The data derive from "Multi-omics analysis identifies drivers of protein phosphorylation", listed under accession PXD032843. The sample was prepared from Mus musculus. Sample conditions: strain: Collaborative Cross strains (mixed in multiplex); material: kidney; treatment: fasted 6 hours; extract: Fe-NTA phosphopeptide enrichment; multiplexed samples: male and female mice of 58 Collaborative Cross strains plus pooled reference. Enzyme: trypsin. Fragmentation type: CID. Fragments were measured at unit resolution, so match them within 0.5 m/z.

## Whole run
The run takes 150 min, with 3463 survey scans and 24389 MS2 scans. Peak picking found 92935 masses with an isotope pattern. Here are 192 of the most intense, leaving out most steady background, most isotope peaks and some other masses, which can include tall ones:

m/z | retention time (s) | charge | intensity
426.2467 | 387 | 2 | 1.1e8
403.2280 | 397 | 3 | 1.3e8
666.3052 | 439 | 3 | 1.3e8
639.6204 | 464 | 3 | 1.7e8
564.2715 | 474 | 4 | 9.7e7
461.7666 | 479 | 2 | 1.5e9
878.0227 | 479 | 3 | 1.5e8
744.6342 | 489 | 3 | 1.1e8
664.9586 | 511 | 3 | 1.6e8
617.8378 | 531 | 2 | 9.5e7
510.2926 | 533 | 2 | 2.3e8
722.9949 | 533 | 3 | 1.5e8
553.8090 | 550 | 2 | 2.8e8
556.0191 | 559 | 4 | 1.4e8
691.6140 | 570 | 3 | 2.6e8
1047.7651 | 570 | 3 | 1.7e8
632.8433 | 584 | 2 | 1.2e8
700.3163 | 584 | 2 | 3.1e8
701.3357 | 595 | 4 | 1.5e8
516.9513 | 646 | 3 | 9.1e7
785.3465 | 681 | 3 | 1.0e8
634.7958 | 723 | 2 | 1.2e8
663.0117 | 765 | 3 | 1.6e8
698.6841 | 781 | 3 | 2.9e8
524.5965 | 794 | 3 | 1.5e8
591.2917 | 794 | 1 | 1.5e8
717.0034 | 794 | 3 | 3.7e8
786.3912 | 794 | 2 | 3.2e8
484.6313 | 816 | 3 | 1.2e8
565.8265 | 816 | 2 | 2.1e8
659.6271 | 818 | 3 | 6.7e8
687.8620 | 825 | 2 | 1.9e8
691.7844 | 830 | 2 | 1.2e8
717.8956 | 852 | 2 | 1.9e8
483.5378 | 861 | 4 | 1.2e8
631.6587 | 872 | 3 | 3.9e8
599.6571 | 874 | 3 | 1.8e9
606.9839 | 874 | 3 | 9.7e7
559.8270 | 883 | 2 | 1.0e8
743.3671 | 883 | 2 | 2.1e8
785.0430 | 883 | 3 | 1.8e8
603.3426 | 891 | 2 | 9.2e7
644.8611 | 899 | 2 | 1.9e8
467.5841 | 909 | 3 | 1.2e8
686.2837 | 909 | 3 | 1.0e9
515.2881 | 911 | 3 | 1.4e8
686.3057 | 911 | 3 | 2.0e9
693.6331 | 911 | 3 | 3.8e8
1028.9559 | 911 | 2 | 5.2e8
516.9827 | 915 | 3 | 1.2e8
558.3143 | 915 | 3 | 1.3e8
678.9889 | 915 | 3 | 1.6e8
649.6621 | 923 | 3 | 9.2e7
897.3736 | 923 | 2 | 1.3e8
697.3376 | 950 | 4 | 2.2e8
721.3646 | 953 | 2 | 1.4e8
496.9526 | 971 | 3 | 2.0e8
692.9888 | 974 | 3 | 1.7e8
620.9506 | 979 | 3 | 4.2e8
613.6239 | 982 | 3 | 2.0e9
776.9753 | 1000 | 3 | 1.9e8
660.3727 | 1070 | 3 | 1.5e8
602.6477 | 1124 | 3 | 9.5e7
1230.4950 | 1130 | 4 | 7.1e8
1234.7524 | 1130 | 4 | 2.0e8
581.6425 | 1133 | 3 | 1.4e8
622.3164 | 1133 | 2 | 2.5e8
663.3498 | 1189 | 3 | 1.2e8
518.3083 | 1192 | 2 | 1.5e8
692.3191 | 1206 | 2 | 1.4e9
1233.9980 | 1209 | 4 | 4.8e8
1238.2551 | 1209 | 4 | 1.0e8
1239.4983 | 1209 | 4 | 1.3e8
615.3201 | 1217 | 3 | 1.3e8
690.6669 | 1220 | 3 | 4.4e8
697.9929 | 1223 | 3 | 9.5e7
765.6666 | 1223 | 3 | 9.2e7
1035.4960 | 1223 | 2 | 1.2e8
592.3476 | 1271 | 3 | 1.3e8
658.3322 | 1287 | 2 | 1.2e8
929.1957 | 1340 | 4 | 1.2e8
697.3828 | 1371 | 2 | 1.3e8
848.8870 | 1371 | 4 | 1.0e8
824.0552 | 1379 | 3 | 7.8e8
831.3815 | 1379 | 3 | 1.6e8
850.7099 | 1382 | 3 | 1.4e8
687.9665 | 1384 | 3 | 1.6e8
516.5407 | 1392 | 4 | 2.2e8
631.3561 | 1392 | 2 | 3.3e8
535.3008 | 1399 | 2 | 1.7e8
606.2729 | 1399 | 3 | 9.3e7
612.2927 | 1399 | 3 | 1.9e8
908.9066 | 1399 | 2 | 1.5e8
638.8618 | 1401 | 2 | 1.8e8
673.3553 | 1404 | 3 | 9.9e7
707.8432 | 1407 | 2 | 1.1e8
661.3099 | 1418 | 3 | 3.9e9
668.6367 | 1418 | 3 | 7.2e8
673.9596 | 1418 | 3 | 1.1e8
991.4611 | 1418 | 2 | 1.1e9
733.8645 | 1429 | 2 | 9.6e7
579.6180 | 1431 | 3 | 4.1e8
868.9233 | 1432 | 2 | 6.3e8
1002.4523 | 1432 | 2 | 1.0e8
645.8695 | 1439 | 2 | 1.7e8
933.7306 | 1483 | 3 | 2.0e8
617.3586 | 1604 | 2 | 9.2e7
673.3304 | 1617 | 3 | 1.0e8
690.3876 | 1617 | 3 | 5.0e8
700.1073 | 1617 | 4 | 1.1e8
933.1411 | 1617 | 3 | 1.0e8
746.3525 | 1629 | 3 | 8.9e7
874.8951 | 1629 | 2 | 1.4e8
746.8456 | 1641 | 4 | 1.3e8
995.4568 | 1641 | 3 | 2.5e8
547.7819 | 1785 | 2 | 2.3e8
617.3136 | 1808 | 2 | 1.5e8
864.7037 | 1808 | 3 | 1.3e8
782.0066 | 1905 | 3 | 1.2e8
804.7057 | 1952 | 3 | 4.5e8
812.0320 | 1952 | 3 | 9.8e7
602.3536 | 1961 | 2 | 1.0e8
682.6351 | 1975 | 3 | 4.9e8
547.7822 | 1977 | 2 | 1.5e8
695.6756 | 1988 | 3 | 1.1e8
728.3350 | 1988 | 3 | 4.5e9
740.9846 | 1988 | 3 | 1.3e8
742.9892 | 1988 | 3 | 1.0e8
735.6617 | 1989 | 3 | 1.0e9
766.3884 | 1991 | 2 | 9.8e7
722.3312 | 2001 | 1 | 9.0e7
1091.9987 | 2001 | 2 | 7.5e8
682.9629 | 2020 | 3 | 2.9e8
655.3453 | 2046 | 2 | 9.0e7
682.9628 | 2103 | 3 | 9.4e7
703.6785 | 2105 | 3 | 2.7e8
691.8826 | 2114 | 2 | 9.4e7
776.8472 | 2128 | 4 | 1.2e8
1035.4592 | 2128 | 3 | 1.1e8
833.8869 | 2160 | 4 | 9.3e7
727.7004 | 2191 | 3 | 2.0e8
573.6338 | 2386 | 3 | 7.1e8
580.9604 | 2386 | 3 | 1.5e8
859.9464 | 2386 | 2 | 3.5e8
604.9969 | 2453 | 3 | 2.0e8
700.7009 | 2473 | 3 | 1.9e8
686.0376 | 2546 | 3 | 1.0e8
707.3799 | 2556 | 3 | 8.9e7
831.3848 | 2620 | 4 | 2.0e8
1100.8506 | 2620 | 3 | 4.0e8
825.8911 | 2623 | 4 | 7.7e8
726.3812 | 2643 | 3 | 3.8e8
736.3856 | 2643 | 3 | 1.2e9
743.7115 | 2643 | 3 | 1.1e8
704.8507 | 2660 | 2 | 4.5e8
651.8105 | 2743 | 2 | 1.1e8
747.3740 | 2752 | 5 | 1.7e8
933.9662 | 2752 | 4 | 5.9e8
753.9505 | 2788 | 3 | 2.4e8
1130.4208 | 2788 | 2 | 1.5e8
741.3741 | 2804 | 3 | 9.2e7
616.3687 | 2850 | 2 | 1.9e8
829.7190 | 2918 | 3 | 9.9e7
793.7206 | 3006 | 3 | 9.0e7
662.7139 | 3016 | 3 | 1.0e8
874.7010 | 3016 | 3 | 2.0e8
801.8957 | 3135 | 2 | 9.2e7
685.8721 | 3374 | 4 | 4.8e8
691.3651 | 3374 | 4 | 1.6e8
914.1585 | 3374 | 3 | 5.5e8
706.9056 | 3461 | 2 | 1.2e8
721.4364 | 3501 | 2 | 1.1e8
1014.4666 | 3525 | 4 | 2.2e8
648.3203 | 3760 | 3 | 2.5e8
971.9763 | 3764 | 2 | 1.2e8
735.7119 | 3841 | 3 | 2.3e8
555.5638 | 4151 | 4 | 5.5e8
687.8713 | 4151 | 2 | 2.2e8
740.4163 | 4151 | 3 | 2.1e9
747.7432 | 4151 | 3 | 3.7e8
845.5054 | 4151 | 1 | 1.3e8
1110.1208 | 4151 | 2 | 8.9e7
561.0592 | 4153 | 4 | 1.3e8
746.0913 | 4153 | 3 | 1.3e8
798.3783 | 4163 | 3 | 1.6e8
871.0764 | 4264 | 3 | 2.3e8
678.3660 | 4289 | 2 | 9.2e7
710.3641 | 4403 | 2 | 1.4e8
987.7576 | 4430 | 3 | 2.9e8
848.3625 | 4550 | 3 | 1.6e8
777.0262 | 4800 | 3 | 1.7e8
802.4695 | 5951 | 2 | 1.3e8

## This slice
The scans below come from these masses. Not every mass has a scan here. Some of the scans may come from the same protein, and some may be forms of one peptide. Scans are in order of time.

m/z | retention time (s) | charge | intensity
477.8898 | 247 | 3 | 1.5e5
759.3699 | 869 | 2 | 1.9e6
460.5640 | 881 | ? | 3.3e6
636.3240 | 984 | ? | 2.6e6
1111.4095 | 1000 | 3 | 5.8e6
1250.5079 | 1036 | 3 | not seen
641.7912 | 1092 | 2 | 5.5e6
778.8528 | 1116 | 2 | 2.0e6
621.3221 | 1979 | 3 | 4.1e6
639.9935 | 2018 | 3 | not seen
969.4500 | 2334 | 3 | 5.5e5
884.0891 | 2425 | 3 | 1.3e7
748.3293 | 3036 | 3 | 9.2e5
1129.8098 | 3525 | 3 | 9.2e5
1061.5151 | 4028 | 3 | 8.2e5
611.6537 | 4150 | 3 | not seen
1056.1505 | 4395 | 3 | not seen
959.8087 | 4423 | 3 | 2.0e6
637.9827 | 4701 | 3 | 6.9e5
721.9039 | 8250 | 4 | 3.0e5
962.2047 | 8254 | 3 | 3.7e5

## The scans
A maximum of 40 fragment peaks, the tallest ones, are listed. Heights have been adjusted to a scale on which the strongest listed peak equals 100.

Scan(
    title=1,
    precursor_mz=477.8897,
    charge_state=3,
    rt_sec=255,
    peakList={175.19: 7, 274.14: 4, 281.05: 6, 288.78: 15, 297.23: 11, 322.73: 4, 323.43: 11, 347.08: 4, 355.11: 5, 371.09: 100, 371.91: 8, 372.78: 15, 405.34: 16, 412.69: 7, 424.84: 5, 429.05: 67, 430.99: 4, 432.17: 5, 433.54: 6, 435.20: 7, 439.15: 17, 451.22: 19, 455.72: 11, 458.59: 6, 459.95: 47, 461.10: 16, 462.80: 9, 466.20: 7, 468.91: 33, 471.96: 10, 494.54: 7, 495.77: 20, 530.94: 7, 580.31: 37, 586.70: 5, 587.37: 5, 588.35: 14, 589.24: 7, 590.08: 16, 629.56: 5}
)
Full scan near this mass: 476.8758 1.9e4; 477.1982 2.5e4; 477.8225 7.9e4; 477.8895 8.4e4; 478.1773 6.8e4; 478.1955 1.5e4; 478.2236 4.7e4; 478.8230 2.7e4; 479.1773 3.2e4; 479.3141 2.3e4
Match: [TMTpro]-RDS[Phospho]VGGEGDR
Chance of being right: 95%
Ion assignments: 175.19 is y1 | 347.08 is y3 | 590.08 is y6 | 429.05 is y8 2+ | 288.78 is b2 2+ | 323.43 is b3-H3PO4 2+ | 372.78 is b4-H3PO4 2+ | 580.31 is b9-H3PO4 2+ | 471.96 is precursor-H2O 3+

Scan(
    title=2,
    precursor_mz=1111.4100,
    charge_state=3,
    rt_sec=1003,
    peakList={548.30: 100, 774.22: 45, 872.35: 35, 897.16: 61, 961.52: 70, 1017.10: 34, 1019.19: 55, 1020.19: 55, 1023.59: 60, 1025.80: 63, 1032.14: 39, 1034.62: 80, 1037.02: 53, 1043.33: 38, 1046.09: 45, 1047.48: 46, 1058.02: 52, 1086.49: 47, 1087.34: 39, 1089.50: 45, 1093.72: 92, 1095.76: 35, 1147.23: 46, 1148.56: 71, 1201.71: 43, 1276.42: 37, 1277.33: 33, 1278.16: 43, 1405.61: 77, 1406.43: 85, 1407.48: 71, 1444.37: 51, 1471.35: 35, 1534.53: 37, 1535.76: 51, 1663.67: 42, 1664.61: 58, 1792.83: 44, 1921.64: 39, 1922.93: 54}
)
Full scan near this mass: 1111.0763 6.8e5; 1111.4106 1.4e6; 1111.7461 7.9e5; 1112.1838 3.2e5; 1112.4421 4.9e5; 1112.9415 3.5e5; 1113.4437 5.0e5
Match: [TMTpro]-PEDEEEEEEEEEEEDDEEEEEDEE
Chance of being right: 60%
Ion assignments: 1148.56 is b16 2+ | 1406.43 is b20 2+ | 1471.35 is b21 2+

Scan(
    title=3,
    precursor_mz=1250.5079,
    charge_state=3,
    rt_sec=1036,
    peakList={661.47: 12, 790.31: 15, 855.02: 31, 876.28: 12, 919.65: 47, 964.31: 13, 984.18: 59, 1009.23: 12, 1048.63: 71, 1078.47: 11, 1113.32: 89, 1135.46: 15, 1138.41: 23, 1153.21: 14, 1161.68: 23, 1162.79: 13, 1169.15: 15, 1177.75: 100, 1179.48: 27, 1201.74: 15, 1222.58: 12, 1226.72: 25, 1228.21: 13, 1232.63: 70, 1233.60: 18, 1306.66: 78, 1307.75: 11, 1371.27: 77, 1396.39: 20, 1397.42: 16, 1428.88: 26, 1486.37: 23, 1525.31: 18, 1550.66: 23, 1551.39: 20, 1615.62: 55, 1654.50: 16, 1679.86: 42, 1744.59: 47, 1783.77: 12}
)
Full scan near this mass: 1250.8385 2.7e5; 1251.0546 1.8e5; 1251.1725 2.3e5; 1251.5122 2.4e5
Match: [TMTpro]-K[TMTpro]NEPEDEEEEEEEEEEEDDEEEEED
Chance of being right: 99%
Ion assignments: 1009.23 is y8 | 1138.41 is y9 | 1396.39 is y11 | 1525.31 is y12 | 1654.50 is y13 | 1783.77 is y14 | 661.47 is b6 2+ | 790.31 is b8 2+ | 855.02 is b9 2+ | 919.65 is b10 2+ | 984.18 is b11 2+ | 1048.63 is b12 2+ | 1113.32 is b13 2+ | 1177.75 is b14 2+ | 1306.66 is b16 2+ | 1371.27 is b17 2+ | 1428.88 is b18 2+ | 1486.37 is b19 2+ | 1550.66 is b20 2+ | 1615.62 is b21 2+ | 1679.86 is b22 2+ | 1744.59 is b23 2+ | 876.28 is y7-H2O | 1397.42 is y11 M+1

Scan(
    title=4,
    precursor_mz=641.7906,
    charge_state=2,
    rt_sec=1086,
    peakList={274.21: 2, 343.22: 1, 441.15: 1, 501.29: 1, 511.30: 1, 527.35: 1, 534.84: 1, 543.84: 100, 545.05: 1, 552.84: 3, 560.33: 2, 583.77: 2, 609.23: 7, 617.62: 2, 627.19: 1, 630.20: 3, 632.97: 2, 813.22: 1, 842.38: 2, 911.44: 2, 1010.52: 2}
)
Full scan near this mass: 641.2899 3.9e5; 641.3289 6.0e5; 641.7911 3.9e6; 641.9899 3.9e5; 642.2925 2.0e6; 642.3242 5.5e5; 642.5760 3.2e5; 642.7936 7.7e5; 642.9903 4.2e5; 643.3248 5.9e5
Match: [TMTpro]-EGS[Phospho]ALS[Phospho]VR
Chance of being right: 90%
Ion assignments: 274.21 is y2 | 441.15 is y3 | 842.38 is b5 | 343.22 is y3-H3PO4 | 527.35 is y5-H3PO4 | 560.33 is b3-H3PO4 | 911.44 is b6-H3PO4 | 1010.52 is b7-H3PO4 | 630.20 is a3 | 632.97 is precursor-H2O 2+

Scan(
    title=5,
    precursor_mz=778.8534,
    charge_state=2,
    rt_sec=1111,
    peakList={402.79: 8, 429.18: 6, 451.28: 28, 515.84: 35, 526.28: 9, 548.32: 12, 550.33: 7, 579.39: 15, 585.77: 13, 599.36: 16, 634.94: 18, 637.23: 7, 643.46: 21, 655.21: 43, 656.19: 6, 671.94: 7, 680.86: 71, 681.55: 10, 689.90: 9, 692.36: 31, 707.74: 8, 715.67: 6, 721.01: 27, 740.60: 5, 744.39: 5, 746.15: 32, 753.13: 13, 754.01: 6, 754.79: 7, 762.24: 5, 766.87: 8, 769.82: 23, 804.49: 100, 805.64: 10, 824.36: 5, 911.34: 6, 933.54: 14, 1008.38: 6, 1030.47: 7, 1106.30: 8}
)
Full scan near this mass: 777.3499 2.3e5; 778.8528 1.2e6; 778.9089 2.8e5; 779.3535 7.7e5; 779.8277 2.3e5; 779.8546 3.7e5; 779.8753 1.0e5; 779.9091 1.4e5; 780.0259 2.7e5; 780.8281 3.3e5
Match: [Acetyl]-MDAS[Phospho]PEPQQK[TMTpro]
Chance of being right: 99%
Ion assignments: 451.28 is y1 | 579.39 is y2 | 804.49 is y4 | 933.54 is y5 | 1030.47 is y6 | 515.84 is y6 2+ | 599.36 is y7 2+ | 634.94 is y8 2+ | 692.36 is y9 2+ | 753.13 is b6 | 1106.30 is b9 | 550.33 is y7-H3PO4 2+ | 585.77 is y8-H3PO4 2+ | 643.46 is y9-H3PO4 2+ | 429.18 is b4-H3PO4 | 526.28 is b5-H3PO4 | 655.21 is b6-H3PO4 | 1008.38 is b9-H3PO4 | 769.82 is precursor-H2O 2+ | 656.19 is b6-H3PO4 M+1 | 754.01 is b6 M+1 | 805.64 is y4 M+1

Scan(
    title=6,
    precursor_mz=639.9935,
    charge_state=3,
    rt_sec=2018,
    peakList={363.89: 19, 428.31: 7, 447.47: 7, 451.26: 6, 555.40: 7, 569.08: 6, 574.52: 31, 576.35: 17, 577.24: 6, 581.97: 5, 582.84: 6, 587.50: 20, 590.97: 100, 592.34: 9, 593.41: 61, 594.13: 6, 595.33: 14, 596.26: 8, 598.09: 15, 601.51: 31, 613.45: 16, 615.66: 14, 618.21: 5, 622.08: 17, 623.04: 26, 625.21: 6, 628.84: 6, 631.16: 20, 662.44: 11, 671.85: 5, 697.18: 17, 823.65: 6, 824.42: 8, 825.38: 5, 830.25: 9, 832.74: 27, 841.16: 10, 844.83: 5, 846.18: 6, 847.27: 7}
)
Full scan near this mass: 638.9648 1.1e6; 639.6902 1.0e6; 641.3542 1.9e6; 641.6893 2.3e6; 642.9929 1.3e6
Match: [TMTpro]-RDAPFFRES[Phospho]PVGR
Chance of being right: 99%
Ion assignments: 428.31 is y4 | 595.33 is y5 | 671.85 is y11 2+ | 576.35 is b2 | 598.09 is b7 2+ | 662.44 is b8 2+ | 623.04 is y11-H3PO4 2+ | 697.18 is b9-H3PO4 2+ | 823.65 is b12-H3PO4 2+ | 587.50 is y10-H3PO4 2+ or y9 2+

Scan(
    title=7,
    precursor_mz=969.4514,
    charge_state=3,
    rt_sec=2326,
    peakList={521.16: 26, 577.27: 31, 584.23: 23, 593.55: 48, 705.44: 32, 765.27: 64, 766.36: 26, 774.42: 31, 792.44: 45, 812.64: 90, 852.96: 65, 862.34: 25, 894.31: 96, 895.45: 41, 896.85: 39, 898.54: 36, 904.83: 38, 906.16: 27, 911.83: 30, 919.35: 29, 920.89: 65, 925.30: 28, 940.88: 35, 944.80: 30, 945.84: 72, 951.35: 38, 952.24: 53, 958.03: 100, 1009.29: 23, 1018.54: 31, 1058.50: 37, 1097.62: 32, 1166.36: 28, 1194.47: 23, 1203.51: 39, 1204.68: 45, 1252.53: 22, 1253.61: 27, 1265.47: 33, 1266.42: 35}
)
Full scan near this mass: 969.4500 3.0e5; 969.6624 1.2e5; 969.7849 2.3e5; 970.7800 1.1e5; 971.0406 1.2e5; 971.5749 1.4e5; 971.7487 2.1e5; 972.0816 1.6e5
Match: [TMTpro]-SANQS[Phospho]PQSVGGSGIDSGVESTSDSLR
Chance of being right: 40%
Other contenders: [TMTpro]-SANQSPQS[Phospho]VGGSGIDSGVESTSDSLR (prob. 30%); [TMTpro]-SANQSPQSVGGS[Phospho]GIDSGVESTSDSLR (prob. 10%); [TMTpro]-SANQSPQSVGGSGIDS[Phospho]GVESTSDSLR (prob. 5%)
Localization is not certain.
Ion assignments, assuming the first: 765.27 is y7 | 894.31 is y8 | 1252.53 is y12 | 812.64 is y17 2+ | 862.34 is y18 2+ | 705.44 is b4 | 1097.62 is b7 | 1266.42 is b23 2+ | 774.42 is b5-H3PO4 | 1166.36 is b8-H2O | 577.27 is y5 or b3 | 1009.29 is y21-H2O 2+ or y21-NH3 2+ | 766.36 is y7 M+1 | 895.45 is y8 M+1

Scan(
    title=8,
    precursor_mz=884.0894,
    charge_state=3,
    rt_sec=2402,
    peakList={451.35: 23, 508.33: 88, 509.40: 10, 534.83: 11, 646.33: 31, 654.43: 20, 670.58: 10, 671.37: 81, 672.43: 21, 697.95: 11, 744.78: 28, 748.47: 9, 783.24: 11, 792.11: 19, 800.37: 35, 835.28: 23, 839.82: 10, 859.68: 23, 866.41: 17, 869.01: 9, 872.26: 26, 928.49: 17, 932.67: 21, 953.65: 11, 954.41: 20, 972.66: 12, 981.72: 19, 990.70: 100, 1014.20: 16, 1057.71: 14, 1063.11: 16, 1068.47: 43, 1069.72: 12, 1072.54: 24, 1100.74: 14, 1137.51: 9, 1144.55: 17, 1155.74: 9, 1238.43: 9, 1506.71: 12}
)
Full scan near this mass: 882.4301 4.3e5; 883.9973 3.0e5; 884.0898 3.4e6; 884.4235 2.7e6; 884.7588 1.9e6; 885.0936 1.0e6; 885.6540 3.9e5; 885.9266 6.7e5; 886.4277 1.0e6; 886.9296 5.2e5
Match: [TMTpro]-GS[Phospho]SQPNLSTSYSEQEYGK[TMTpro]
Chance of being right: 50%
Other contenders: [TMTpro]-GSS[Phospho]QPNLSTSYSEQEYGK[TMTpro] (prob. 45%)
Localization is not certain.
Ion assignments, assuming the first: 451.35 is y1 | 508.33 is y2 | 671.37 is y3 | 800.37 is y4 | 928.49 is y5 | 1144.55 is y7 | 697.95 is y9 2+ | 792.11 is y11 2+ | 954.41 is y14 2+ | 1068.47 is b7 | 534.83 is b7 2+ | 1506.71 is b11 | 990.70 is b15 2+ | 1100.74 is b17 2+ | 646.33 is b4-H3PO4 | 1137.51 is b8-H2O | 744.78 is b11-H2O 2+ | 1063.11 is b16-H2O 2+ | 654.43 is y8 2+ or y3-NH3 | 748.47 is y10 2+ or b12-H3PO4 2+ | 509.40 is y2 M+1

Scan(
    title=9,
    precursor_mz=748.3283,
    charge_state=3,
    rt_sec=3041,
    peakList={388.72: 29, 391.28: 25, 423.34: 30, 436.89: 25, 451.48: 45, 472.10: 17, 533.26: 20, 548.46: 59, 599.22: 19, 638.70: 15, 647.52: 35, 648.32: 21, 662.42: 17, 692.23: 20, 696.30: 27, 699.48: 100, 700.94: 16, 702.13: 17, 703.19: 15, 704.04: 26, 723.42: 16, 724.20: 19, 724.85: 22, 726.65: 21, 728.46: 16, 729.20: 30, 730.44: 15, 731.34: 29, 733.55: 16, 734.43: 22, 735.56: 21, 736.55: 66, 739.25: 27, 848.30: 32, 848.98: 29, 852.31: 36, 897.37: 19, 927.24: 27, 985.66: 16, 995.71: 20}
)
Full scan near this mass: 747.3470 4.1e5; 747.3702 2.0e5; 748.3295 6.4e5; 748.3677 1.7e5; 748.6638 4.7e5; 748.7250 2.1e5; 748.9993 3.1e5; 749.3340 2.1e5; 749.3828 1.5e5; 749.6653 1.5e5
Match: [TMTpro]-SIRDS[Phospho]GYIDC[Carbamidomethyl]WDSER
Chance of being right: 98%
Ion assignments: 391.28 is y3 | 692.23 is y5 | 852.31 is y6 | 734.43 is y11 2+ | 388.72 is b4 2+ | 638.70 is b8 2+ | 696.30 is b9 2+ | 927.24 is b12 2+ | 423.34 is b5-H3PO4 2+ | 533.26 is b7-H3PO4 2+ | 647.52 is b9-H3PO4 2+

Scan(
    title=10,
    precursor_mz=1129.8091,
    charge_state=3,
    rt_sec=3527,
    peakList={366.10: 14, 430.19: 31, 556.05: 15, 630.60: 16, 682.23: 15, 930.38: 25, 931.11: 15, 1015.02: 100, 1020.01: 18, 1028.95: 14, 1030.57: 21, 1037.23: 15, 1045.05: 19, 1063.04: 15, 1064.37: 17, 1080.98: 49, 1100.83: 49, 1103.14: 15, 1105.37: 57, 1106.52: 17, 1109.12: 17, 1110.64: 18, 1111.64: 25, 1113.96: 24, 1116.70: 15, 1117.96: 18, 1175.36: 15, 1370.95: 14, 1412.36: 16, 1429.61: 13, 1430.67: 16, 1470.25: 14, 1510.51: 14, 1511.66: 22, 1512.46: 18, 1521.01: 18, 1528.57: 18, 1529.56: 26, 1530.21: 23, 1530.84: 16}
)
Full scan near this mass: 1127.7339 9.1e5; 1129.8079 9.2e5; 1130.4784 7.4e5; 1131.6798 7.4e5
Match: unassigned

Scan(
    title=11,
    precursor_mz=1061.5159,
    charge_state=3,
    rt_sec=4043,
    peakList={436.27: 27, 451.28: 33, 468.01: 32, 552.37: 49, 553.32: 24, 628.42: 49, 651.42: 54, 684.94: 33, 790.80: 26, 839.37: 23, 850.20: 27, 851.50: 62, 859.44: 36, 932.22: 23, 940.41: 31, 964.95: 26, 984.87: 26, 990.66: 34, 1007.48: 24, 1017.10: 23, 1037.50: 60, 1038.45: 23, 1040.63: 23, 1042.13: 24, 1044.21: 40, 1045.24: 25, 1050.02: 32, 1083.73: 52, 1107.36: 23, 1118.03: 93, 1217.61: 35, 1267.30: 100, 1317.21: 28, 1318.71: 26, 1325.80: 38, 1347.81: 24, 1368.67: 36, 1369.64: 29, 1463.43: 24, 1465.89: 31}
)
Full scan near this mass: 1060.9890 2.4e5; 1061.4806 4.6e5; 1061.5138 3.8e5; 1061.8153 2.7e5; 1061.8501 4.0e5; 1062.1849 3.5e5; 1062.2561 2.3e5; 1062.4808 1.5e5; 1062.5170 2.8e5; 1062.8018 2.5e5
Match: [TMTpro]-MPETNQLHLPNPSSQADS[Phospho]PSSEK[TMTpro]
Chance of being right: 85%
Other contenders: [TMTpro]-MPETNQLHLPNPSS[Phospho]QADSPSSEK[TMTpro] (prob. 5%)
Localization is not certain.
Ion assignments, assuming the first: 451.28 is y1 | 851.50 is y5 | 859.44 is y13 2+ | 1325.80 is y21 2+ | 436.27 is b1 | 628.42 is b8 2+ | 1368.67 is b9 | 684.94 is b9 2+ | 1465.89 is b10 | 790.80 is b11 2+ | 839.37 is b12 2+ | 1040.63 is y17-H3PO4 2+ | 1118.03 is b18-H3PO4 2+ | 1369.64 is b9 M+1

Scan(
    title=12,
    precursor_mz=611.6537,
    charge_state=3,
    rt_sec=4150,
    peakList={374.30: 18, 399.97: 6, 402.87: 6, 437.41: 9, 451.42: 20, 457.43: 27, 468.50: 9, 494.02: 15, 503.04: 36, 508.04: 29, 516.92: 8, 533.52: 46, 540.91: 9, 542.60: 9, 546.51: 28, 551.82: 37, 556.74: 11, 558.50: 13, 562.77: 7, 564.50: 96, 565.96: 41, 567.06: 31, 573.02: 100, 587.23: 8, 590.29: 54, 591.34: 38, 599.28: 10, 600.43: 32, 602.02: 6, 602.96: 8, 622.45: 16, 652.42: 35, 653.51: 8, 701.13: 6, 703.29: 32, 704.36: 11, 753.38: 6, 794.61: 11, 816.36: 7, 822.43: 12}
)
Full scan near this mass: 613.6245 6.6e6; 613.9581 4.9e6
Match: [TMTpro]-YLATS[Phospho]PILSEGAAR
Chance of being right: 95%
Ion assignments: 374.30 is y4 | 503.04 is y5 | 590.29 is y6 | 703.29 is y7 | 816.36 is y8 | 457.43 is y9 2+ | 540.91 is y10 2+ | 652.42 is b3 | 753.38 is b4 | 565.96 is b7 2+ | 622.45 is b8 2+ | 794.61 is b12 2+ | 399.97 is y8-H2O 2+ | 822.43 is b5-H3PO4 | 516.92 is b7-H3PO4 2+ | 556.74 is b7-H2O 2+ | 653.51 is b3 M+1 | 704.36 is y7 M+1

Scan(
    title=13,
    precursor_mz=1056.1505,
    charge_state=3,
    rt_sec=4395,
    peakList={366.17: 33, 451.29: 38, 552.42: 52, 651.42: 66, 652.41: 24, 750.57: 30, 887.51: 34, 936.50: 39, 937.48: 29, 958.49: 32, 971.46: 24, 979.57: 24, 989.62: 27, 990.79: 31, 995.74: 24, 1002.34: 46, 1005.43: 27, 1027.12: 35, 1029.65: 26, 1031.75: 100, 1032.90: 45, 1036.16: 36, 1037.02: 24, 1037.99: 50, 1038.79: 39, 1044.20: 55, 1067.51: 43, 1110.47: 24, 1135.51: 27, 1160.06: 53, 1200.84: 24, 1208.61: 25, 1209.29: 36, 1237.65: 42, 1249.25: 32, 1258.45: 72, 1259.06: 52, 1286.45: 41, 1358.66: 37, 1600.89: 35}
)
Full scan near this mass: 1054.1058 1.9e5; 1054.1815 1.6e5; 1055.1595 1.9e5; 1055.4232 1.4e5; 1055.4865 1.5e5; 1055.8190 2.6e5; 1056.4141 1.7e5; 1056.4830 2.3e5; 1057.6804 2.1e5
Match: no peptide assigned

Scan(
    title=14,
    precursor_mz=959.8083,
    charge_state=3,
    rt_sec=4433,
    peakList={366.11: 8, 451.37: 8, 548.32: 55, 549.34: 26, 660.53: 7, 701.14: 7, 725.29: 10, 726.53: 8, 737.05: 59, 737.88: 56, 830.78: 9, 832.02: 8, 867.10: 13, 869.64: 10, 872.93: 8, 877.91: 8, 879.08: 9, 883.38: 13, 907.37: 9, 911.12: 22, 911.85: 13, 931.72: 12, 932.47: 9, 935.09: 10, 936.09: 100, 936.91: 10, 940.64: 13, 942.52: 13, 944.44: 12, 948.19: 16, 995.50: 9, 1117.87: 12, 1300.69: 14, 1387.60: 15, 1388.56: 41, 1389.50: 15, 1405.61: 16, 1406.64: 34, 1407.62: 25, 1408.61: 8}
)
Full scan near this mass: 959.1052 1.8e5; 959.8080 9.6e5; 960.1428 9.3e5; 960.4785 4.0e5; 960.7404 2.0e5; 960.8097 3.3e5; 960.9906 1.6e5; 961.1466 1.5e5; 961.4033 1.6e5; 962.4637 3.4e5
Match: [TMTpro]-MS[Phospho]LTESGESVPQIQEEAEPK[TMTpro]
Chance of being right: 55%
Other contenders: [TMTpro]-MSLT[Phospho]ESGESVPQIQEEAEPK[TMTpro] (prob. 30%)
Localization is not certain.
Ion assignments, assuming the first: 451.37 is y1 | 548.32 is y2 | 737.05 is y10 2+ | 1405.61 is b10 | 936.09 is b14 2+ | 660.53 is y3-NH3 | 1387.60 is b10-H2O | 549.34 is y2 M+1

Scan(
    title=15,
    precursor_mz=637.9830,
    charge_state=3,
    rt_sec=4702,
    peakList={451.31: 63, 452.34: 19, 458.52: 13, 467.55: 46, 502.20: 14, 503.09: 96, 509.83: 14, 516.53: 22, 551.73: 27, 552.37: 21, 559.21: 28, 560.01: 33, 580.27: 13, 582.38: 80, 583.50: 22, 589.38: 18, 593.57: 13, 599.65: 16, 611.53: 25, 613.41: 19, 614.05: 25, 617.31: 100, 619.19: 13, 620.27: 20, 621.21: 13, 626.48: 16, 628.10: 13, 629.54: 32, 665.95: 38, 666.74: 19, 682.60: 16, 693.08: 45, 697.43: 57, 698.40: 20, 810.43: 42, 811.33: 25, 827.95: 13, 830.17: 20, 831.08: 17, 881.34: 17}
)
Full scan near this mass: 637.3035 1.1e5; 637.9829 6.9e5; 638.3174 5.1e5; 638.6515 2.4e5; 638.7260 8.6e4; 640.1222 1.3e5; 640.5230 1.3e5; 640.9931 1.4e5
Match: [TMTpro]-SGMFS[Phospho]HALDMK[TMTpro]
Chance of being right: 95%
Ion assignments: 451.31 is y1 | 582.38 is y2 | 697.43 is y3 | 810.43 is y4 | 881.34 is y5 | 509.83 is y6 2+ | 593.57 is y7 2+ | 580.27 is b3 | 516.53 is b6 2+ | 551.73 is b7 2+ | 665.95 is b9 2+ | 467.55 is b6-H3PO4 2+ | 503.09 is b7-H3PO4 2+ | 682.60 is b10-H3PO4 2+ | 452.34 is y1 M+1 | 583.50 is y2 M+1 | 698.40 is y3 M+1 | 811.33 is y4 M+1

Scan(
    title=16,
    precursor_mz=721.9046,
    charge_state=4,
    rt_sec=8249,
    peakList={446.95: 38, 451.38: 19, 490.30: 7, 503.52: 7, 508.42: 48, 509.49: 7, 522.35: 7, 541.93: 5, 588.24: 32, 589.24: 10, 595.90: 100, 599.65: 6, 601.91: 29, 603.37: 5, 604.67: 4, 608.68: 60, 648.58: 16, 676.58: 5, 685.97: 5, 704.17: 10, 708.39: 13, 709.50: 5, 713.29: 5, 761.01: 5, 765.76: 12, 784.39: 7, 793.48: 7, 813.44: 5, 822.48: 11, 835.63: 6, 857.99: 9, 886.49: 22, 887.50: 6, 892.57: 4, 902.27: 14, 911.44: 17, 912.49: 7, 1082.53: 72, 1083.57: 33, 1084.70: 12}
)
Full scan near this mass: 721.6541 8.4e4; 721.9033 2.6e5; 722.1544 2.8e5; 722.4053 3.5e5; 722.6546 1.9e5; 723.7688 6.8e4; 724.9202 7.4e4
Match: [TMTpro]-EEPPEPVPS[Phospho]PIIPILPSISGK[TMTpro]
Chance of being right: 90%
Ion assignments: 451.38 is y1 | 508.42 is y2 | 708.39 is y4 | 892.57 is y6 | 446.95 is y6 2+ | 503.52 is y7 2+ | 608.68 is y9 2+ | 902.27 is y14 2+ | 886.49 is b5 | 1082.53 is b7 | 490.30 is y2-H2O | 761.01 is y12-H2O 2+ | 509.49 is y2 M+1 | 709.50 is y4 M+1 | 887.50 is b5 M+1 | 1083.57 is b7 M+1

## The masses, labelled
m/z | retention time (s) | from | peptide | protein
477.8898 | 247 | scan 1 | [TMTpro]-RDS[Phospho]VGGEGDR | Slc33a1
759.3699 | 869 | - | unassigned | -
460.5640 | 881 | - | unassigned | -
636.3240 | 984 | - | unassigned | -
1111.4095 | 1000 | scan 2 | [TMTpro]-PEDEEEEEEEEEEEDDEEEEEDEE (uncertain) | Hmgb2, if the peptide is right
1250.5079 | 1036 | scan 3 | [TMTpro]-K[TMTpro]NEPEDEEEEEEEEEEEDDEEEEED | Hmgb2
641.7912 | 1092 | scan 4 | [TMTpro]-EGS[Phospho]ALS[Phospho]VR | Kcnj10
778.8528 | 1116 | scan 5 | [Acetyl]-MDAS[Phospho]PEPQQK[TMTpro] | Slc26a1
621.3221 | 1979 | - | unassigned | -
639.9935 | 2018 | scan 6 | [TMTpro]-RDAPFFRES[Phospho]PVGR | Pphln1
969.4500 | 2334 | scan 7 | [TMTpro]-SANQS[Phospho]PQSVGGSGIDSGVESTSDSLR (site uncertain) | Lpin1
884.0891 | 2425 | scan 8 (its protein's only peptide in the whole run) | [TMTpro]-GS[Phospho]SQPNLSTSYSEQEYGK[TMTpro] (site uncertain) | Epn2 (rests on one peptide)
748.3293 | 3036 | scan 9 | [TMTpro]-SIRDS[Phospho]GYIDC[Carbamidomethyl]WDSER | Limch1
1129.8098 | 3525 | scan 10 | unassigned | -
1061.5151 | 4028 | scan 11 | [TMTpro]-MPETNQLHLPNPSSQADS[Phospho]PSSEK[TMTpro] (site uncertain) | Limch1
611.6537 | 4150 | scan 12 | [TMTpro]-YLATS[Phospho]PILSEGAAR | Lpin1
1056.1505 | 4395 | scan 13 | unassigned | -
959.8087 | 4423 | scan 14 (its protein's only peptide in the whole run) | [TMTpro]-MS[Phospho]LTESGESVPQIQEEAEPK[TMTpro] (site uncertain) | Pi16 (rests on one peptide)
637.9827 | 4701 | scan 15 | [TMTpro]-SGMFS[Phospho]HALDMK[TMTpro] | Slc33a1
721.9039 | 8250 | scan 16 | [TMTpro]-EEPPEPVPS[Phospho]PIIPILPSISGK[TMTpro] | Kmt2c
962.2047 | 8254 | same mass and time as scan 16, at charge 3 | [TMTpro]-EEPPEPVPS[Phospho]PIIPILPSISGK[TMTpro] | Kmt2c

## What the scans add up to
- Scans 1 and 15: 2 peptides of Acetyl-coenzyme A transporter 1 (Slc33a1, Q99J27). These scans cover residues 16-26 and 40-49 of its 550 residues.
- Scans 7 and 12: 2 peptides of Phosphatidate phosphatase LPIN1 (Lpin1, Q91ZP3). These scans cover residues 102-115 and 468-493 of its 924 residues.
- Scans 9 and 11: 2 peptides of LIM and calponin homology domains-containing protein 1 (Limch1, Q3UH68). These scans cover residues 173-187 and 734-756 of its 1057 residues.